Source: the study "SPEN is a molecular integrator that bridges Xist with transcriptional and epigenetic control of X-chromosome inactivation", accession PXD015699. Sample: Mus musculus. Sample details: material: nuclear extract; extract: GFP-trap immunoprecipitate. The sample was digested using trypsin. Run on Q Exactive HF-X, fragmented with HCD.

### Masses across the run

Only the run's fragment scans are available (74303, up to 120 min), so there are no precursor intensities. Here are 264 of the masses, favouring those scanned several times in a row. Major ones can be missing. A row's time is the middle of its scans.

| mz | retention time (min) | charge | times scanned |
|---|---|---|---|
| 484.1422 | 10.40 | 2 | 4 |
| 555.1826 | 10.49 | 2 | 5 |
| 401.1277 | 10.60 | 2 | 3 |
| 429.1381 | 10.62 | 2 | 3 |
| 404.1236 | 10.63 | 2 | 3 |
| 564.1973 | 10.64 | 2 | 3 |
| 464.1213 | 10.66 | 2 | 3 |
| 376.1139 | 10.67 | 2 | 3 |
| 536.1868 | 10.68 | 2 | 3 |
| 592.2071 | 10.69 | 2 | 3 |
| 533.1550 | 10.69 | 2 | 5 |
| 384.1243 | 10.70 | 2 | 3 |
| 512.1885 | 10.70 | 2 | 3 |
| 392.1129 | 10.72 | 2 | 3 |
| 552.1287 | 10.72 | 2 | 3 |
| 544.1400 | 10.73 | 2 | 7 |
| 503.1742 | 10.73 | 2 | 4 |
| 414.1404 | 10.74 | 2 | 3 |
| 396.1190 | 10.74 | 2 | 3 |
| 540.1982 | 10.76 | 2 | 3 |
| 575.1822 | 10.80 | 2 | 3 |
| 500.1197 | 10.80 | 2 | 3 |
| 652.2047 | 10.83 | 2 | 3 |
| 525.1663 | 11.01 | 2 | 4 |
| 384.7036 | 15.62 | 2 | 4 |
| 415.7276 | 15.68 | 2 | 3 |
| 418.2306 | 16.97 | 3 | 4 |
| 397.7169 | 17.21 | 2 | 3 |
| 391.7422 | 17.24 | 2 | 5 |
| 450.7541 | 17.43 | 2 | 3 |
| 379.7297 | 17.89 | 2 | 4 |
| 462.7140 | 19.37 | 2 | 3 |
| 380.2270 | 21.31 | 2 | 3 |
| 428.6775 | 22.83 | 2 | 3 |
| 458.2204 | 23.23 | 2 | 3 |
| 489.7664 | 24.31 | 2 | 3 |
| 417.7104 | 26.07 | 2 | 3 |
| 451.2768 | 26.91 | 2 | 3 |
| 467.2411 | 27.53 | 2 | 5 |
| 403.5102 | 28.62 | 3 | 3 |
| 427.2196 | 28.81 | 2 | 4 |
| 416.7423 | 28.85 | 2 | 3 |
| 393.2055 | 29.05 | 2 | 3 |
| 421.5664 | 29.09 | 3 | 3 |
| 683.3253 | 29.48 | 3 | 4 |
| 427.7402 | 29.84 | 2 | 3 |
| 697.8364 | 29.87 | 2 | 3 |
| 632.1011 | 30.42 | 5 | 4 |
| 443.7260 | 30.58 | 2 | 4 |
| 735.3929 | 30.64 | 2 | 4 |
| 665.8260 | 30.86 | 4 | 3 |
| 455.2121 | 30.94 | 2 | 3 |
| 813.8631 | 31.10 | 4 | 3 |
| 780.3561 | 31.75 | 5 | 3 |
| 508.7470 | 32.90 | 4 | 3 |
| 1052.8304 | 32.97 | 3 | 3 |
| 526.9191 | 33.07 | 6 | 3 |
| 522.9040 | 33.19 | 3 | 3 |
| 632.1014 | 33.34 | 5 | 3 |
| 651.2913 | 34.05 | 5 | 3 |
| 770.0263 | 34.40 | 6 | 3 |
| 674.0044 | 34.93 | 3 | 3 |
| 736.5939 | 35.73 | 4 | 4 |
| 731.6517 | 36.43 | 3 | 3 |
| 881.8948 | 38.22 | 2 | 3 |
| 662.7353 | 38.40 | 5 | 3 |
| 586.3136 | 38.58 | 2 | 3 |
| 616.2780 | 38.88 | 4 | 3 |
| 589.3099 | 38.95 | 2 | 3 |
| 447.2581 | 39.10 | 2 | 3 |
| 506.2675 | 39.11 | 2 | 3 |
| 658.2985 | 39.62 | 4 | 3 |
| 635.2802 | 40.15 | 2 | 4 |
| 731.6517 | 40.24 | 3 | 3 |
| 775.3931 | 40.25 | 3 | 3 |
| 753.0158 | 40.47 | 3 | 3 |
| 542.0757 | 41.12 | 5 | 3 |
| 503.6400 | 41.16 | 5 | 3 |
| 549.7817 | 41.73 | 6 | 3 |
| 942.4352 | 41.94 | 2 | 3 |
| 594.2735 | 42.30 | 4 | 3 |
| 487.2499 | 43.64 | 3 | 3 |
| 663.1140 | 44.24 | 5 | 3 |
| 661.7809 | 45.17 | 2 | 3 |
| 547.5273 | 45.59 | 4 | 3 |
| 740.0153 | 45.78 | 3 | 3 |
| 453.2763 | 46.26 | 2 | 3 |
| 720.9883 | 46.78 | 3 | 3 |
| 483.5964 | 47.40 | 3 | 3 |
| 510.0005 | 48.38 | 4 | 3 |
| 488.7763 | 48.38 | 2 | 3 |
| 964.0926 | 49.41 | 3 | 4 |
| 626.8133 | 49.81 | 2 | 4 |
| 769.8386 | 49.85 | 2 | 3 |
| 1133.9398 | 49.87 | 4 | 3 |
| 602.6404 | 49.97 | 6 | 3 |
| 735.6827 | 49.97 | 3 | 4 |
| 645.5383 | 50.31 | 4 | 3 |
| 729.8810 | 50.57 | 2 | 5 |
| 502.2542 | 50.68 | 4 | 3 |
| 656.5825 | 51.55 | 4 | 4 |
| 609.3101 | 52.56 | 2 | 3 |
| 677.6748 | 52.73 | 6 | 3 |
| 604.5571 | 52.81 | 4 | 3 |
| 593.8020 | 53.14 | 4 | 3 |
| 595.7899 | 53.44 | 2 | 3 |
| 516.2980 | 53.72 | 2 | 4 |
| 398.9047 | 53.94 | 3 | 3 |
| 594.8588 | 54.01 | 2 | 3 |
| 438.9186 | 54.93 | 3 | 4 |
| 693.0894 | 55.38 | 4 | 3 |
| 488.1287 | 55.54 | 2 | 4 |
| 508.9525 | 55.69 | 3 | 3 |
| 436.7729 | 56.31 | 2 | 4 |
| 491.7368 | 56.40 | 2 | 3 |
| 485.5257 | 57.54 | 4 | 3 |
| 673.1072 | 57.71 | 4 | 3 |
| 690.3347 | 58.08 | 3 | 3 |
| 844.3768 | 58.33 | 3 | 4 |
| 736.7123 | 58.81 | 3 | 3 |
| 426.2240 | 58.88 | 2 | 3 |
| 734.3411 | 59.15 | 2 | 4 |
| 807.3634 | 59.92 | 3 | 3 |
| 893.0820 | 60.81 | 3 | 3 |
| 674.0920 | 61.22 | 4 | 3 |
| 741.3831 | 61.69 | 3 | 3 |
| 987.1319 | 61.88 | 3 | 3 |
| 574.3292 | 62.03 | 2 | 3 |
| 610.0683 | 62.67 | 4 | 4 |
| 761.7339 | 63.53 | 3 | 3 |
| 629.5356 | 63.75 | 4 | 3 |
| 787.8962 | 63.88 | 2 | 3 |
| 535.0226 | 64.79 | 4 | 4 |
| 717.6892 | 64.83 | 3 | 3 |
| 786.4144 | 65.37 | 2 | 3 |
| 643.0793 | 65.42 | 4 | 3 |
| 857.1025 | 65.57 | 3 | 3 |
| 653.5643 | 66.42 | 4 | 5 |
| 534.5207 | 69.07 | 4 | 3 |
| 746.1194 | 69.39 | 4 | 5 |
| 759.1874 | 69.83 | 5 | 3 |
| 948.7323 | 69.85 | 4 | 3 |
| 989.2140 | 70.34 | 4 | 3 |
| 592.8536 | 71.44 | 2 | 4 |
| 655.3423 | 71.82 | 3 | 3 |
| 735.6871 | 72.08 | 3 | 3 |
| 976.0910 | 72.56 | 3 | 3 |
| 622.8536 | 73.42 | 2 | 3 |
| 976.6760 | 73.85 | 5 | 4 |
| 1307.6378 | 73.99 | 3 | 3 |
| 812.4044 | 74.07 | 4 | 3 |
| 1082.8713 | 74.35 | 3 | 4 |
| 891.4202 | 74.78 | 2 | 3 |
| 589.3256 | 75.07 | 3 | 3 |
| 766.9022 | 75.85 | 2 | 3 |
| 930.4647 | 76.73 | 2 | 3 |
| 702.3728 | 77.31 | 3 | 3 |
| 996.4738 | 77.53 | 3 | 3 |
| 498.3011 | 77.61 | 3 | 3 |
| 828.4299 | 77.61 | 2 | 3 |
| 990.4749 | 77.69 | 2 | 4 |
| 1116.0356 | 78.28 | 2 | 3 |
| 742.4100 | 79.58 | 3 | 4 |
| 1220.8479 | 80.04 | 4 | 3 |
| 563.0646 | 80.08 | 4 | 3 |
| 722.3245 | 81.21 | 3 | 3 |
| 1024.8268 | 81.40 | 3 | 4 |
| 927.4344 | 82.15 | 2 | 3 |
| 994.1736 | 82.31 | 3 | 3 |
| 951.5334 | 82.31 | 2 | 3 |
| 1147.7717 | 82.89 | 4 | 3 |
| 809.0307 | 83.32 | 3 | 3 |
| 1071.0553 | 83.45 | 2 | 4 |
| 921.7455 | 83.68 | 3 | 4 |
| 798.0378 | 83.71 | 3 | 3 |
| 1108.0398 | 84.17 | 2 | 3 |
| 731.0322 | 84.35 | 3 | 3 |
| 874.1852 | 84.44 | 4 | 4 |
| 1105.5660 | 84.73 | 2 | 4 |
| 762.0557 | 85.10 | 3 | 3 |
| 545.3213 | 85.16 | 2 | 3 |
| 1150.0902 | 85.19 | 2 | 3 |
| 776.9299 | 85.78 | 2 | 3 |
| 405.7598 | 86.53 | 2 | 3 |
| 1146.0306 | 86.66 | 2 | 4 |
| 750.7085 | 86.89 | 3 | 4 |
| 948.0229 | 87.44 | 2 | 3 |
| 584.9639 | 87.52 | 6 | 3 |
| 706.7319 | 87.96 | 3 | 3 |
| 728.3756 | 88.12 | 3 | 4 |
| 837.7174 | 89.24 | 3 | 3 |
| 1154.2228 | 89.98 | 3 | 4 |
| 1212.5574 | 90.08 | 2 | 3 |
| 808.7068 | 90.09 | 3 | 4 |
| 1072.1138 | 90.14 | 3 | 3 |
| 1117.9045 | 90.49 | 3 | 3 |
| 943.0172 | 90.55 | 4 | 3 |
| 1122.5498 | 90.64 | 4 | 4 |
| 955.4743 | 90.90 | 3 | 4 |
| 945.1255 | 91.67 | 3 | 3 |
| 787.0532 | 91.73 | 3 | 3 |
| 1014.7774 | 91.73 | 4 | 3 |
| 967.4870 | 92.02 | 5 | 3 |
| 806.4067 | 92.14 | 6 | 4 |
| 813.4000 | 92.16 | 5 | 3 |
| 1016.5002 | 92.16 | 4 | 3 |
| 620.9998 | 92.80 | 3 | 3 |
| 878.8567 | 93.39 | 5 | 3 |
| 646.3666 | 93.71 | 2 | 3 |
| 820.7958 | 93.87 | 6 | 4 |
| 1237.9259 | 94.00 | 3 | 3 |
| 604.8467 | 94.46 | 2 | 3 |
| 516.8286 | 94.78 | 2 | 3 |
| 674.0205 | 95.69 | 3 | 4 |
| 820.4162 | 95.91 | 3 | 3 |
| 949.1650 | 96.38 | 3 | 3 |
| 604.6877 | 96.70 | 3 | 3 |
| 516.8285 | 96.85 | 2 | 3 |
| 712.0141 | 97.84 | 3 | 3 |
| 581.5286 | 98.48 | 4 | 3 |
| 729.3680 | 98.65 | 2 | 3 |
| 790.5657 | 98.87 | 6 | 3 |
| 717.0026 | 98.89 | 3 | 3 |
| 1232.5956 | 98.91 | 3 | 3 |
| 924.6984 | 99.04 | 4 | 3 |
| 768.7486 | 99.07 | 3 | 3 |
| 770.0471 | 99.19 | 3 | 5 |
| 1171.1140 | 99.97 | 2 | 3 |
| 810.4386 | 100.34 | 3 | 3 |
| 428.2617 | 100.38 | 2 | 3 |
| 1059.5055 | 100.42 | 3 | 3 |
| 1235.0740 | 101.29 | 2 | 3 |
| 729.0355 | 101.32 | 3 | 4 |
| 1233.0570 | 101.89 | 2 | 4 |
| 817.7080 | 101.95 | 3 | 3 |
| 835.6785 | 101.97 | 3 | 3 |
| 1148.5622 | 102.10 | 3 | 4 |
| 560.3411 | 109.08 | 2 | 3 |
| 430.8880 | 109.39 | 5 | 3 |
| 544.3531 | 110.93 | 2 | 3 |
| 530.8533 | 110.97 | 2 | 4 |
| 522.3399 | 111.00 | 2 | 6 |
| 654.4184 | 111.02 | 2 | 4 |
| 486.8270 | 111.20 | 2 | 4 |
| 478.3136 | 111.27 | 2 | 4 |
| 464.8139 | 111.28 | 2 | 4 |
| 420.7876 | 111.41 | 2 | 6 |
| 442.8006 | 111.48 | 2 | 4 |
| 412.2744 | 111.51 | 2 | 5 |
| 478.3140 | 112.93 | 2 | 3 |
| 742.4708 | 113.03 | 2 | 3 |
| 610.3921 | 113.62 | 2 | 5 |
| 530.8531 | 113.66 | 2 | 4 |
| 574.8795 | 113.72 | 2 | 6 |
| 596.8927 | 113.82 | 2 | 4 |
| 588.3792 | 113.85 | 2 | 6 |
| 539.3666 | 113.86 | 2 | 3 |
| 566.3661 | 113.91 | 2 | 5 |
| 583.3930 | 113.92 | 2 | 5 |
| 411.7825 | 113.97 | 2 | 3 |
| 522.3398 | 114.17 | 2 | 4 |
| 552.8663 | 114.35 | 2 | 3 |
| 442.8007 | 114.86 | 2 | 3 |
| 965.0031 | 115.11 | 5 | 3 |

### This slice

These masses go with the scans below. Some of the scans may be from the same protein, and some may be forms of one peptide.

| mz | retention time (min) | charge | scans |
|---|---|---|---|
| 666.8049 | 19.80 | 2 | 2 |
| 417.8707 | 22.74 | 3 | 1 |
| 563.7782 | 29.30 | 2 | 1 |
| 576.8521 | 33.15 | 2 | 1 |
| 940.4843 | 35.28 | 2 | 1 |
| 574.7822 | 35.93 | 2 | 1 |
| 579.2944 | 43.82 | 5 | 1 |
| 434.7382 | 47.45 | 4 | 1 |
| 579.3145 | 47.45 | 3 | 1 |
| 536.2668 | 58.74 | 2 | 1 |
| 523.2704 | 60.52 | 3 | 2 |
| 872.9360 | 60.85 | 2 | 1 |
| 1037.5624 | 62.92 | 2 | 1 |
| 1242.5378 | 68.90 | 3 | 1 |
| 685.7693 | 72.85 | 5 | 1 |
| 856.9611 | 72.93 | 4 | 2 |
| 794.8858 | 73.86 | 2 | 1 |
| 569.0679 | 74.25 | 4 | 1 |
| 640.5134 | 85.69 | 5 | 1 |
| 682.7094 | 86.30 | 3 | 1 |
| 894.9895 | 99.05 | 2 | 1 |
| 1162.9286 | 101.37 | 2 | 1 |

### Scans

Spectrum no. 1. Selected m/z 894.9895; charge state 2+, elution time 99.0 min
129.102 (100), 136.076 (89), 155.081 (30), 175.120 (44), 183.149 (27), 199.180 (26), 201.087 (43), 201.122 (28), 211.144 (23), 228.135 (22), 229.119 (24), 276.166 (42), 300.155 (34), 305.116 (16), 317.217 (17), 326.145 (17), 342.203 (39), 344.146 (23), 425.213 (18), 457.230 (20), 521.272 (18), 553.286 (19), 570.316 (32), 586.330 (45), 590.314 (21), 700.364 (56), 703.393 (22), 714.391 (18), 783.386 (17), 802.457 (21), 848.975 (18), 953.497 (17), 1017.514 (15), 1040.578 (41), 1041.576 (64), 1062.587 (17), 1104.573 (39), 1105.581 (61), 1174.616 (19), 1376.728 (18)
Hits:
- EAVLDAQFLVLASDLGK (90%)
Annotated peaks:
ion	m/z
y1-H2O	129.102
b2	201.087
b3	300.155
y3	317.217
y6	590.314
y7	703.393
y8	802.457
y13	1376.728

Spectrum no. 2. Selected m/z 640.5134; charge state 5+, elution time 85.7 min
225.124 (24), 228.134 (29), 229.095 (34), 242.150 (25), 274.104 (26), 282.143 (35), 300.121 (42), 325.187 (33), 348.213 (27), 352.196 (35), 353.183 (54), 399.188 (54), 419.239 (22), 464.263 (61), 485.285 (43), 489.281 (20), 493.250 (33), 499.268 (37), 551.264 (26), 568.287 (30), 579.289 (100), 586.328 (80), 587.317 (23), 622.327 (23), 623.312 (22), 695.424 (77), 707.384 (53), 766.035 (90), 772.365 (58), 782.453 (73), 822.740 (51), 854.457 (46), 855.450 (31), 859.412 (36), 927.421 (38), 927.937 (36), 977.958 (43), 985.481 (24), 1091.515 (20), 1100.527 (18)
Hits:
- QIGAFSEGINNLTHMLKEDDMFKDFAAR (90%)
Annotated peaks:
ion	m/z
b2-NH3	225.124
internal-IN	228.134
internal-NN	229.095
b2	242.150
internal-SEG	274.104
b3-NH3	282.143
b4-H2O	352.196
b4-NH3	353.183
y4	464.263
y8(2+)	493.250
b5-H2O	499.268
y5	579.289
y6	707.384
y19(3+)	766.035
b8-H2O	772.365
y21(3+)	822.740
y7	854.457
y15(2+)	927.421
y16(2+)	977.958
y8	985.481
y18(2+)	1091.515
y9	1100.527

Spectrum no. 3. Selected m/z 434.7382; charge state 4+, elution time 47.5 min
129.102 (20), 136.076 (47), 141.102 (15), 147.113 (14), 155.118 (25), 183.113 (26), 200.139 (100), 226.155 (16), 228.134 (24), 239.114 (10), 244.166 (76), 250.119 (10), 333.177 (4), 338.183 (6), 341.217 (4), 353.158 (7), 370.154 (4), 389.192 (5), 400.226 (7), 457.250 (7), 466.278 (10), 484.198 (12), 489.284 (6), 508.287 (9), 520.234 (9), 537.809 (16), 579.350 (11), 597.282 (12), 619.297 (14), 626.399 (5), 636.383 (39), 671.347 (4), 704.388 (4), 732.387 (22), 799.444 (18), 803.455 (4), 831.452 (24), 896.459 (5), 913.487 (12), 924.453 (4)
Hits:
- MTHNLLLNYGLYRK (99%)
Annotated peaks:
ion	m/z
y1-H2O	129.102
imm. Y	136.076
y1	147.113
internal-NLL	341.217
internal-THN	353.158
b3	370.154
y6(2+)	400.226
y7(2+)	457.250
y3	466.278
b4	484.198
b5	597.282
y5	636.383
y6	799.444
y7-NH3	896.459
y7	913.487

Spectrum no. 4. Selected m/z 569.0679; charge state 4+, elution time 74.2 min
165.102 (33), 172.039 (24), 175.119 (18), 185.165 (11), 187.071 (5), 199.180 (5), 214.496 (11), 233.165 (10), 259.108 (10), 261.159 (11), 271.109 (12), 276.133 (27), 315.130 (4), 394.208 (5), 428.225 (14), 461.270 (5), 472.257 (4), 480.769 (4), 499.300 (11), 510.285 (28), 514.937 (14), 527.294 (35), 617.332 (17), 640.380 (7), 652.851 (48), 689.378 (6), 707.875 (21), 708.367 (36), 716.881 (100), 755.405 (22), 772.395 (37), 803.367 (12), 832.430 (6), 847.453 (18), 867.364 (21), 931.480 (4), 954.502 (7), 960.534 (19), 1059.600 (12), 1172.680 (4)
Hits:
- AREAVLDAQFLVLASDLGKEK (99%)
Annotated peaks:
ion	m/z
internal-DAQ	315.130
b4	428.225
y4	461.270
y9-NH3(2+)	472.257
y9(2+)	480.769
a5	499.300
b5	527.294
b6	640.380
y6	689.378
b7	755.405
y8	847.453
b9	954.502
y9	960.534
y10	1059.600
y11	1172.680

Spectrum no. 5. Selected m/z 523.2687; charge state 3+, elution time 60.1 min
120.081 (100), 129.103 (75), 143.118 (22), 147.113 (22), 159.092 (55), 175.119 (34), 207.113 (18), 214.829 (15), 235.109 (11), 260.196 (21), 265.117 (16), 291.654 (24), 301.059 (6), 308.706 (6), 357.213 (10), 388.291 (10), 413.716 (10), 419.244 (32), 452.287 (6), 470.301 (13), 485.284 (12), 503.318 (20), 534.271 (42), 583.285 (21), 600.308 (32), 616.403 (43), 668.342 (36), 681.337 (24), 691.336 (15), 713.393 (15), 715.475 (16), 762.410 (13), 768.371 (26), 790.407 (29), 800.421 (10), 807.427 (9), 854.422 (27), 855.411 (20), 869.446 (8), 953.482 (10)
Hits:
- QLRSDLSSFDMLR (99%)
Annotated peaks:
ion	m/z
imm. F	120.081
y1	175.119
internal-SF-CO	207.113
internal-SF	235.109
b5-H2O(2+)	291.654
y3	419.244
b4	485.284
y4	534.271
b5-NH3	583.285
b5	600.308
y5	681.337
b6	713.393
y6	768.371
b7	800.421
y7	855.411
b8-H2O	869.446

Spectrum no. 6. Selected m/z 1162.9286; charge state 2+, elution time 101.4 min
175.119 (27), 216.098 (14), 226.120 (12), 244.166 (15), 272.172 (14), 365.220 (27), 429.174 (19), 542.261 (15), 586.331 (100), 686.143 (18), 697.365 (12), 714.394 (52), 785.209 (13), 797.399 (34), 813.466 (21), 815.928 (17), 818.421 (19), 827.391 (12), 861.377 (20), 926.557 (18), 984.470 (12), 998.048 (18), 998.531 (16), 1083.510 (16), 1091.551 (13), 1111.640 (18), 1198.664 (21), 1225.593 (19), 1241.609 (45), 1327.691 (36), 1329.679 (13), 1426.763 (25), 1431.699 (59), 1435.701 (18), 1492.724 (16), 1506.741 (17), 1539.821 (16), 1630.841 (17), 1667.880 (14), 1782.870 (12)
Hits: no confident match

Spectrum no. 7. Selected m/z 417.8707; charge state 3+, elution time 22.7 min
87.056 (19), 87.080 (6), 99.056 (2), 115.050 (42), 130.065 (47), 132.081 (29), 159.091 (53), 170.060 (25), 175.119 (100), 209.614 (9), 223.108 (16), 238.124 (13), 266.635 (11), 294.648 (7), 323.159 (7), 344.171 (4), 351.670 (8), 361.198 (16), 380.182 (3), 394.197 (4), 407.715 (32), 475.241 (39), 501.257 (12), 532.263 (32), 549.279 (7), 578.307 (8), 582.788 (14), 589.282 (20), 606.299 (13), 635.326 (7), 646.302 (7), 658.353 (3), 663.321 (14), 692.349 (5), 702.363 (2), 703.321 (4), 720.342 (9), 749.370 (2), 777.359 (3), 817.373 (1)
Hits:
- NVSCKNCSIQR (65%)
- anything else (35%)
Annotated peaks:
ion	m/z
a1	87.056
y1	175.119
b5(2+)	266.635
y5-H2O(2+)	294.648
y6-H2O(2+)	351.670
b5	532.263
y5-NH3	589.282
y5	606.299
b6	646.302
y6-NH3	703.321
y6	720.342

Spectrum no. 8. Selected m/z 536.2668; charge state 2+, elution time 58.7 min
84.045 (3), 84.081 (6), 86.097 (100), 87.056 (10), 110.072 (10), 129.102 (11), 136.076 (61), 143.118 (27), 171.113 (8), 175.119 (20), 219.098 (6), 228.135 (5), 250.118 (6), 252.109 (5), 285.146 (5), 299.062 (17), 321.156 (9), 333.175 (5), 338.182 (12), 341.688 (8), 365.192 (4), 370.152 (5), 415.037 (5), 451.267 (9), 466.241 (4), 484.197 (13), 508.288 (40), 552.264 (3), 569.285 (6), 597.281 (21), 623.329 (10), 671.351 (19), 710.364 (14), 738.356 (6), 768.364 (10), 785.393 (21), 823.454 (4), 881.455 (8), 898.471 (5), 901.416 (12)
Hits:
- AVYDYWVR (99%)
Annotated peaks:
ion	m/z
imm. Y	136.076
a2	143.118
b2	171.113
y1	175.119
y4	623.329
y5	738.356
y6	901.416
Probable second peptide in the scan: MTHNLLLNYGLYR (3+), giving y2 338.182, b3 370.152, y3 451.267, b4 484.197, y4 508.288, b5 597.281, y5 671.351, b6 710.364, y6 785.393, b7 823.454

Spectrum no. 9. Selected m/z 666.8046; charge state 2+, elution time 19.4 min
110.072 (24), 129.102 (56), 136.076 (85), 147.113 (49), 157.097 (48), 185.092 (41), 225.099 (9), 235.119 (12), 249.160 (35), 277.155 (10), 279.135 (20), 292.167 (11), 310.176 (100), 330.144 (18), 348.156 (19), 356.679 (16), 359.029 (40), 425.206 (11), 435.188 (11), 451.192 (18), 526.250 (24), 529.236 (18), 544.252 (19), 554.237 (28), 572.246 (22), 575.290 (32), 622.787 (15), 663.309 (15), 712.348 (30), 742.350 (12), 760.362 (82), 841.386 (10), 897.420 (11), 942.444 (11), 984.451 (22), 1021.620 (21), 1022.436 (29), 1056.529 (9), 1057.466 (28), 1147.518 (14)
Hits: no reliable match
Some peaks fit a peptide that may have been co-isolated: SPYSHPHTDYK (2+), giving y1 147.113, b2 185.092, y2 310.176, b3 348.156, y3 425.206, b4 435.188, y4 526.250, b5 572.246, y5 663.309, y6 760.362, y7 897.420, y8 984.451, b9 1022.436, y9 1147.518

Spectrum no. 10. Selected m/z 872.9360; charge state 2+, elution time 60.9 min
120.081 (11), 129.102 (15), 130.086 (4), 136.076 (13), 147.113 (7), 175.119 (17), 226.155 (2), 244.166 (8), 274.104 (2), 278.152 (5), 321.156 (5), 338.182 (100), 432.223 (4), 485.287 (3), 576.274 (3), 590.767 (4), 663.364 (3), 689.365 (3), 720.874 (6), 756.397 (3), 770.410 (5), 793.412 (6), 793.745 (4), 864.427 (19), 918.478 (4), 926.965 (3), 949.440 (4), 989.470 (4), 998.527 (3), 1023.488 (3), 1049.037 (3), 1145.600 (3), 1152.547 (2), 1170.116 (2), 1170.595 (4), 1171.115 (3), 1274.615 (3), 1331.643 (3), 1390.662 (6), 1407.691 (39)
Hits:
- RAIQTGEELFFDYR (90%)
Annotated peaks:
ion	m/z
imm. F	120.081
imm. Y	136.076
y1	175.119
y2-NH3	321.156
y2	338.182
b7	756.397
precursor-NH3(2+)	864.427
y7	989.470
b9	998.527
b10	1145.600
b12-NH3	1390.662
b12	1407.691

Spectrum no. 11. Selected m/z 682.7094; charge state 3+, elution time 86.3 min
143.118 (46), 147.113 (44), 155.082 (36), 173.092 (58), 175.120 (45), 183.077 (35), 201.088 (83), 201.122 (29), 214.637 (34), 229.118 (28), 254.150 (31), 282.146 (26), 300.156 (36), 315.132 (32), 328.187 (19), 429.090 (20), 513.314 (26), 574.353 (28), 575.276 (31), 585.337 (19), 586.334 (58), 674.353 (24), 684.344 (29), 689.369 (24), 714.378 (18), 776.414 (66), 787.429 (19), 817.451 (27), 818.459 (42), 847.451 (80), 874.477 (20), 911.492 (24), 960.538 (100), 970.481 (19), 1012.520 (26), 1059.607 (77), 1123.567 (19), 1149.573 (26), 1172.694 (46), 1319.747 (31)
Relative to scan 4, this peptide measures about 227.14 Da lighter. The peaks in common include scan 4's y8, y9, y10 and y11. Shifted by that mass: that scan's b4 to 201.088 (b2 here), b5 to 300.156 (b3 here).
Hits:
- EAVLDAQFLVLASDLGKEK (99%)
Annotated peaks:
ion	m/z
y1	147.113
a2	173.092
b2-H2O	183.077
b2	201.088
internal-LD-CO	201.122
internal-LD	229.118
b3-H2O	282.146
b3	300.156
internal-DAQ	315.132
internal-VLD	328.187
y5	574.353
y7	776.414
y15(2+)	817.451
y8	847.451
y9	960.538
b9-NH3	970.481
y10	1059.607
y11	1172.694
y12	1319.747

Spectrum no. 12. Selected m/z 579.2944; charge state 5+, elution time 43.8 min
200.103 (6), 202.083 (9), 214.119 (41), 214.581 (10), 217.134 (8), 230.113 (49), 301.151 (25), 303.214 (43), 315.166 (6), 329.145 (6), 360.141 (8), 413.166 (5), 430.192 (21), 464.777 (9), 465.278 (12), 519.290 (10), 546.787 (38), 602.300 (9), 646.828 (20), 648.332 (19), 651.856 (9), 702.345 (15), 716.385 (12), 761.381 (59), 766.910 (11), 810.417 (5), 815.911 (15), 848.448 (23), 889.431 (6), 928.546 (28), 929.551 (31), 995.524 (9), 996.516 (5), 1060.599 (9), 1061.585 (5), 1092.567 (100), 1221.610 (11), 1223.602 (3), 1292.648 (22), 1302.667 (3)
Hits: no reliable match
Some peaks fit a peptide that may have been co-isolated: NVTQAEPFSLETDKR (3+), giving b2 214.119, y2 303.214, b3 315.166, y4 519.290, y5 648.332, y7 848.448, y9 1092.567, y10 1221.610, y11 1292.648

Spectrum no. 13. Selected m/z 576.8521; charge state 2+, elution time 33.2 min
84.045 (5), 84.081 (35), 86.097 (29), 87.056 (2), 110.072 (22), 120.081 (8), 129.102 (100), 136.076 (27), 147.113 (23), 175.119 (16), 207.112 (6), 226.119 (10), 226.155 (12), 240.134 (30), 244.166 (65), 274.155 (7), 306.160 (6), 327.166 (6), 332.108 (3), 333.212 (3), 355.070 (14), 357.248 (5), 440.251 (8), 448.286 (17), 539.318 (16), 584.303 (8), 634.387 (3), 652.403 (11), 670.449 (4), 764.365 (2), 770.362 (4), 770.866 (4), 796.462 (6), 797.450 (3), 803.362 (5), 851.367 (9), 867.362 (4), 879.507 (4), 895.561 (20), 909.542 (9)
Hits:
- KEPQTLVIPK (99%)
Annotated peaks:
ion	m/z
imm. E-H2O	84.045
imm. K-NH3	84.081
imm. L/I	86.097
y1-H2O	129.102
y1	147.113
y2-H2O	226.155
b2-H2O	240.134
y2	244.166
internal-PQT	327.166
y3	357.248
internal-PQTL	440.251
y8(2+)	448.286
internal-PQTLV	539.318
b5	584.303
internal-PQTLVI	652.403
y6	670.449
b7	796.462
y8	895.561
b8	909.542

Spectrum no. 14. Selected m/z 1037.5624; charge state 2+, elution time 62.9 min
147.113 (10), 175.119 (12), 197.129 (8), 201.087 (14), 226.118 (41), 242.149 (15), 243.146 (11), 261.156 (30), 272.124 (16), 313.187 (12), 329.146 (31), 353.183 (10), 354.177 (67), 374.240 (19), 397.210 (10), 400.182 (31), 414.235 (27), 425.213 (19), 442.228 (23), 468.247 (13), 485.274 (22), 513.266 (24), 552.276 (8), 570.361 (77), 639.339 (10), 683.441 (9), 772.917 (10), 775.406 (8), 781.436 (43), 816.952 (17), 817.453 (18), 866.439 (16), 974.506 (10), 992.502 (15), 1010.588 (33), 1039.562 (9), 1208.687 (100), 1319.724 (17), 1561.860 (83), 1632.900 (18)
Hits:
- AEAGIAPQQPTPETLPVINK (99%)
Annotated peaks:
ion	m/z
y1	147.113
internal-PV	197.129
b2	201.087
internal-PQ	226.118
internal-AGI	242.149
y2-H2O	243.146
y2	261.156
b3	272.124
internal-AGIA	313.187
b4	329.146
internal-PQQ	354.177
y3	374.240
a5	414.235
internal-APQQ	425.213
b5	442.228
a6	485.274
b6	513.266
internal-PQQPT	552.276
y5	570.361
internal-PTPETL	639.339
y6	683.441
y14-NH3(2+)	772.917
y14(2+)	781.436
y15(2+)	816.952
y15(2+) isotope	817.453
b9	866.439
y9	1010.588
y11	1208.687
y12-NH3	1319.724
y14	1561.860
y15	1632.900

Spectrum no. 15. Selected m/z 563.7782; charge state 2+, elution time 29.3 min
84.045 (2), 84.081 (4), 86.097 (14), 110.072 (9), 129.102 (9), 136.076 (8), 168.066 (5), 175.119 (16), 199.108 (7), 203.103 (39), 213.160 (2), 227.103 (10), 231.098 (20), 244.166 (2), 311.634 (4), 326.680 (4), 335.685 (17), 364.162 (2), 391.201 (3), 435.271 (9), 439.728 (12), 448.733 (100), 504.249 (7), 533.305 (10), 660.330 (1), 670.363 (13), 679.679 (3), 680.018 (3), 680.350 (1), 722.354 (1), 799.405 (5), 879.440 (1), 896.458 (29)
Hits:
- ETPQNGIDPR (35%)
- anything else (65%)
Annotated peaks:
ion	m/z
imm. E-H2O	84.045
imm. L/I	86.097
y1	175.119
internal-TP	199.108
a2	203.103
b2	231.098
y7-H2O(2+)	391.201
y8-H2O(2+)	439.728
y8(2+)	448.733
b7-H2O	722.354
y7	799.405
y8-NH3	879.440
y8	896.458

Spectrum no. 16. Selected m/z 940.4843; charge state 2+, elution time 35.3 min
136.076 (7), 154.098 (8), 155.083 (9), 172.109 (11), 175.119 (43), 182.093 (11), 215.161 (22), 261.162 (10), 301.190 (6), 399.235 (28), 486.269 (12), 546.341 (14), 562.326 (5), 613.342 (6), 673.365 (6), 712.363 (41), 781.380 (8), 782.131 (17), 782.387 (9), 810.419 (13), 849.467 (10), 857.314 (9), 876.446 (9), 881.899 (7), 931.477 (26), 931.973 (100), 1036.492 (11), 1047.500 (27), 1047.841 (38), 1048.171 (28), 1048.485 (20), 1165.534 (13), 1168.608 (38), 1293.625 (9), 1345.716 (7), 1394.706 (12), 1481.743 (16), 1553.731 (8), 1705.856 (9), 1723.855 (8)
Hits:
- RLESPEPEQQGLQAAAR (90%)
Annotated peaks:
ion	m/z
y1	175.119
b3	399.235
b4	486.269
b6	712.363
b14(2+)	782.387
precursor-H2O(2+)	931.477
precursor-NH3(2+)	931.973
y11	1168.608
y13	1394.706
y14	1481.743
b16	1705.856
y16	1723.855

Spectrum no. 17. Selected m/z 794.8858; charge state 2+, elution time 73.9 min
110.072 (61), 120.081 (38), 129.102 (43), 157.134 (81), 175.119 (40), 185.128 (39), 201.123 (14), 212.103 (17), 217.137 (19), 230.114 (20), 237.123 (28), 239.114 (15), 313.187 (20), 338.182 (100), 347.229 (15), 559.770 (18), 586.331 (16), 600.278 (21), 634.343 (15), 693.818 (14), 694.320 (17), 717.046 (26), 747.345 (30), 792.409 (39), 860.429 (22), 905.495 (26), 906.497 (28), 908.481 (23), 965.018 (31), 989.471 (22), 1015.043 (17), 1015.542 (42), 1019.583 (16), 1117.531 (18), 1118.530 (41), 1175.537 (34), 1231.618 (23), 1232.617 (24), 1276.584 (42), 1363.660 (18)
Compared with scan 10, this peptide measures about 156.10 Da lighter. Recurring here: that scan's y1, y2 and y7.
Hits:
- AIQTGEELFFDYR (99%)
Annotated peaks:
ion	m/z
imm. F	120.081
a2	157.134
y1	175.119
b2	185.128
internal-QT-H2O	212.103
internal-QT	230.114
b3	313.187
y2	338.182
y4	600.278
y11-H2O(2+)	693.818
y11-H2O(2+) isotope	694.320
y5	747.345
y6	860.429
y7	989.471
y9	1175.537
y10	1276.584
Probable second peptide in the scan: IFYHPETTQLMILSASEATVK (3+), giving y3 347.229, y6 634.343, y8 792.409, y9 905.495, b9 1117.531

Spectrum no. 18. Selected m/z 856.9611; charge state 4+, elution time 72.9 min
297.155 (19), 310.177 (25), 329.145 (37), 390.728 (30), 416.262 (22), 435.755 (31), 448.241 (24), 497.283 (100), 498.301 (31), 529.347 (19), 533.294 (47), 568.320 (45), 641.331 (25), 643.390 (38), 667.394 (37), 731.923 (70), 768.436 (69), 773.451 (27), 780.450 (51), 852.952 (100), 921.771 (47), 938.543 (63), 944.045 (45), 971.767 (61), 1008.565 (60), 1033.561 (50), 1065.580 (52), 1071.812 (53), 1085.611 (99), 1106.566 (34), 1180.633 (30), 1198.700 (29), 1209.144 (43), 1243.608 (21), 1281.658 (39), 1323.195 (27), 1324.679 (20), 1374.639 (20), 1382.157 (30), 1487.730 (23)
Hits:
- IRLDQDRLPIIEPVINEESEGIDHNIQIR (90%)
Annotated peaks:
ion	m/z
y6(2+)	390.728
y3	416.262
y7(2+)	448.241
b8-NH3(2+)	497.283
b4	498.301
y4	529.347
y9(2+)	533.294
y11(2+)	641.331
y5	643.390
b12(2+)	731.923
y6	780.450
y8	1008.565
y9	1065.580
b20(2+)	1180.633
b21(2+)	1209.144
y11	1281.658
b23(2+)	1323.195

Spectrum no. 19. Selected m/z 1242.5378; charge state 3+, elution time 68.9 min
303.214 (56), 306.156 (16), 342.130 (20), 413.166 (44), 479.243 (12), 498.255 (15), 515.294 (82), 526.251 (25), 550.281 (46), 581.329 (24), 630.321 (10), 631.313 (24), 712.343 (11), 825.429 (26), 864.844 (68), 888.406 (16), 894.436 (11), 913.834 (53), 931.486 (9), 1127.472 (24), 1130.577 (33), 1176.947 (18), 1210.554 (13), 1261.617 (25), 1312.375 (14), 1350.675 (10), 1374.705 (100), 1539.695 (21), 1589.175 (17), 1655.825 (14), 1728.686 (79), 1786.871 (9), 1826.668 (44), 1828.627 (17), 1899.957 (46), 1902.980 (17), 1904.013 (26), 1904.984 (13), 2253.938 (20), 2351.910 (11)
Hits:
- MLPHAPGVQMQAIPEDAIPEES[+79.9663]GDEDEEDPDKR (80%)
- anything else (20%)
Annotated peaks:
ion	m/z
y2	303.214
internal-PHA	306.156
internal-PED	342.130
internal-PEDA	413.166
b4	479.243
y4	515.294
internal-PEDAI	526.251
b5	550.281
y5	630.321
b12(2+)	631.313
y15-H3PO4(2+)	864.844
y7	888.406
y15(2+)	913.834
b9	931.486
y20-H3PO4(2+)	1127.472
b12	1261.617
b13	1374.705
y15-H3PO4	1728.686
b17	1786.871
y15	1826.668
b18	1899.957
y20-H3PO4	2253.938
y20	2351.910

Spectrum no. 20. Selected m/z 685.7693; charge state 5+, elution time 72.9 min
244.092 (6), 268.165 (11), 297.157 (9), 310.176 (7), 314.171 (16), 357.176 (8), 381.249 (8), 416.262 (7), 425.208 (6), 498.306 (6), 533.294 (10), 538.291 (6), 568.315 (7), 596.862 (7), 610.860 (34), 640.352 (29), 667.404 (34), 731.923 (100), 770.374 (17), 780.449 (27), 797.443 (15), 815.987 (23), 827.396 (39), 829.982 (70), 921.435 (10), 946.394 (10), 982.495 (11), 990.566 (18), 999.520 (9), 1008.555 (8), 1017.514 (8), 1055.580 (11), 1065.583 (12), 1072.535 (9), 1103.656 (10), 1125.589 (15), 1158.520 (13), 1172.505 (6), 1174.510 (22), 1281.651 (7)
The same neutral mass as scan 18, at another charge and at about the same time. Recurring here: that scan's b4, b12(2+), y3, y6, y8, y9, y9(2+) and y11.
Hits:
- IRLDQDRLPIIEPVINEESEGIDHNIQIR (90%)
Annotated peaks:
ion	m/z
internal-DQ	244.092
internal-LDQ	357.176
y3	416.262
b4	498.306
y9(2+)	533.294
b10(2+)	610.860
b11(2+)	667.404
b12(2+)	731.923
y13(2+)	770.374
y6	780.449
y14(2+)	827.396
b14(2+)	829.982
y8	1008.555
y9	1065.583
y11	1281.651

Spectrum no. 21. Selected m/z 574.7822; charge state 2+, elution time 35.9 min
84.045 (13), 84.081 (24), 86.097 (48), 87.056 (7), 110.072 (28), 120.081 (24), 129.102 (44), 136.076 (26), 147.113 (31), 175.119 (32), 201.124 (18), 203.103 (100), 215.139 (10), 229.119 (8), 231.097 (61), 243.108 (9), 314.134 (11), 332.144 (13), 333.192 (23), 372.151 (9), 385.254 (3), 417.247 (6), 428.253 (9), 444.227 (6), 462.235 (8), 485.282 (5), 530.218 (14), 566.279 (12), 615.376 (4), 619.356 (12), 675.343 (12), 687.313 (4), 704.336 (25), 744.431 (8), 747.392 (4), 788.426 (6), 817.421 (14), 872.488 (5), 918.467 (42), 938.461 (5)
Hits:
- TETLNQEWK (99%)
Annotated peaks:
ion	m/z
imm. E-H2O	84.045
imm. K-NH3	84.081
imm. L/I	86.097
imm. N	87.056
y1-H2O	129.102
y1	147.113
a2	203.103
internal-TL	215.139
b2	231.097
internal-NQ	243.108
b3-H2O	314.134
b3	332.144
y2	333.192
internal-NQE	372.151
y3-H2O	444.227
y3	462.235
y5-NH3	687.313
y5	704.336
y6	817.421
y7	918.467

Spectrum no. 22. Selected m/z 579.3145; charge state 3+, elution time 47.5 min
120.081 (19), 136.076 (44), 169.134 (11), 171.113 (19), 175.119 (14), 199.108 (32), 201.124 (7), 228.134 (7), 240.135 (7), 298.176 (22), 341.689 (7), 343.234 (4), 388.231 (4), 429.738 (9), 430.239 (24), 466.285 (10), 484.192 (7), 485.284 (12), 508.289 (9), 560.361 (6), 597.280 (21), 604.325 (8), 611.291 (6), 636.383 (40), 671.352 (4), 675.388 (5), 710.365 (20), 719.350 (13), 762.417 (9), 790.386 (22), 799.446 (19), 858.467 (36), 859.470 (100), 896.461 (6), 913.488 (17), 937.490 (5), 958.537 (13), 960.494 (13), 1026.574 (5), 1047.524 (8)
Same neutral mass as scan 3, at another charge and at about the same time. Shared peaks include that scan's b4, b5, y5, y6 and y7.
Hits:
- MTHNLLLNYGLYRK (99%)
Annotated peaks:
ion	m/z
imm. Y	136.076
b4	484.192
b5	597.280
y5	636.383
y11-NH3(2+)	675.388
b6	710.365
y6	799.446
y7-NH3	896.461
y7	913.488
b8	937.490
y8	1026.574

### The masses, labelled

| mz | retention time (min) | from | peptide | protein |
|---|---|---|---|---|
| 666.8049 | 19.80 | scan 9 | unassigned | - |
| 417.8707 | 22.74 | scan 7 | NVSCKNCSIQR (uncertain) | Ezh2, if the peptide is right |
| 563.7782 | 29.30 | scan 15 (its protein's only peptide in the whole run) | ETPQNGIDPR (only a guess) | Fam83g, if the peptide is right (rests on one peptide) |
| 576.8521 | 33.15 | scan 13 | KEPQTLVIPK | Prkrip1 |
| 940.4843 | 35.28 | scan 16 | RLESPEPEQQGLQAAAR | Pimreg |
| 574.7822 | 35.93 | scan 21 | TETLNQEWK | Ezh2 |
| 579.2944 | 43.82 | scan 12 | unassigned | - |
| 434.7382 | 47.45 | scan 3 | MTHNLLLNYGLYRK | Hdac1 (or a close relative) |
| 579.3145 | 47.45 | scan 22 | MTHNLLLNYGLYRK | Hdac1 (or a close relative) |
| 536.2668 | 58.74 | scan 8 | AVYDYWVR | Epc2 |
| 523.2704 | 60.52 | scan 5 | QLRSDLSSFDMLR | Nsmce4a |
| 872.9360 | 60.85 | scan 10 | RAIQTGEELFFDYR | Ezh2 |
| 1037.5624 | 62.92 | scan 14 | AEAGIAPQQPTPETLPVINK | Epc2 |
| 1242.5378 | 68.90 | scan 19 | MLPHAPGVQMQAIPEDAIPEES[+79.9663]GDEDEEDPDKR (uncertain) | Hdac1, if the peptide is right |
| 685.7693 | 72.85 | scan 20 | IRLDQDRLPIIEPVINEESEGIDHNIQIR | Nsmce4a |
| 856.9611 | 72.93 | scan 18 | IRLDQDRLPIIEPVINEESEGIDHNIQIR | Nsmce4a |
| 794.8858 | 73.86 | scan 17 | AIQTGEELFFDYR | Ezh2 |
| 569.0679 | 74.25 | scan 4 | AREAVLDAQFLVLASDLGKEK | Nsmce4a |
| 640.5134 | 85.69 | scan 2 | QIGAFSEGINNLTHMLKEDDMFKDFAAR | Ppfibp1 |
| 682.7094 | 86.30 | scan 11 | EAVLDAQFLVLASDLGKEK | Nsmce4a |
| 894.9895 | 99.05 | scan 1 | EAVLDAQFLVLASDLGK | Nsmce4a |
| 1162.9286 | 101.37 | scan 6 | unassigned | - |

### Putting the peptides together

- Scans 1, 4, 5, 11, 18 and 20: 5 peptides of Non-structural maintenance of chromosomes element 4 (Nsmce4a, G3XA30). These scans cover residues 124-144, 147-159 and 316-344 of its 381 residues.
- Scans 8 and 14: 2 peptides of Enhancer of polycomb homolog 2 (Epc2, Q8C0I4). These scans cover residues 173-180 and 343-362 of its 808 residues.
- Scans 10, 17 and 21: 3 peptides of Histone-lysine N-methyltransferase EZH2 (Ezh2, Q61188). These scans cover residues 53-61 and 714-727 of its 746 residues. Scan 7 may belong here too.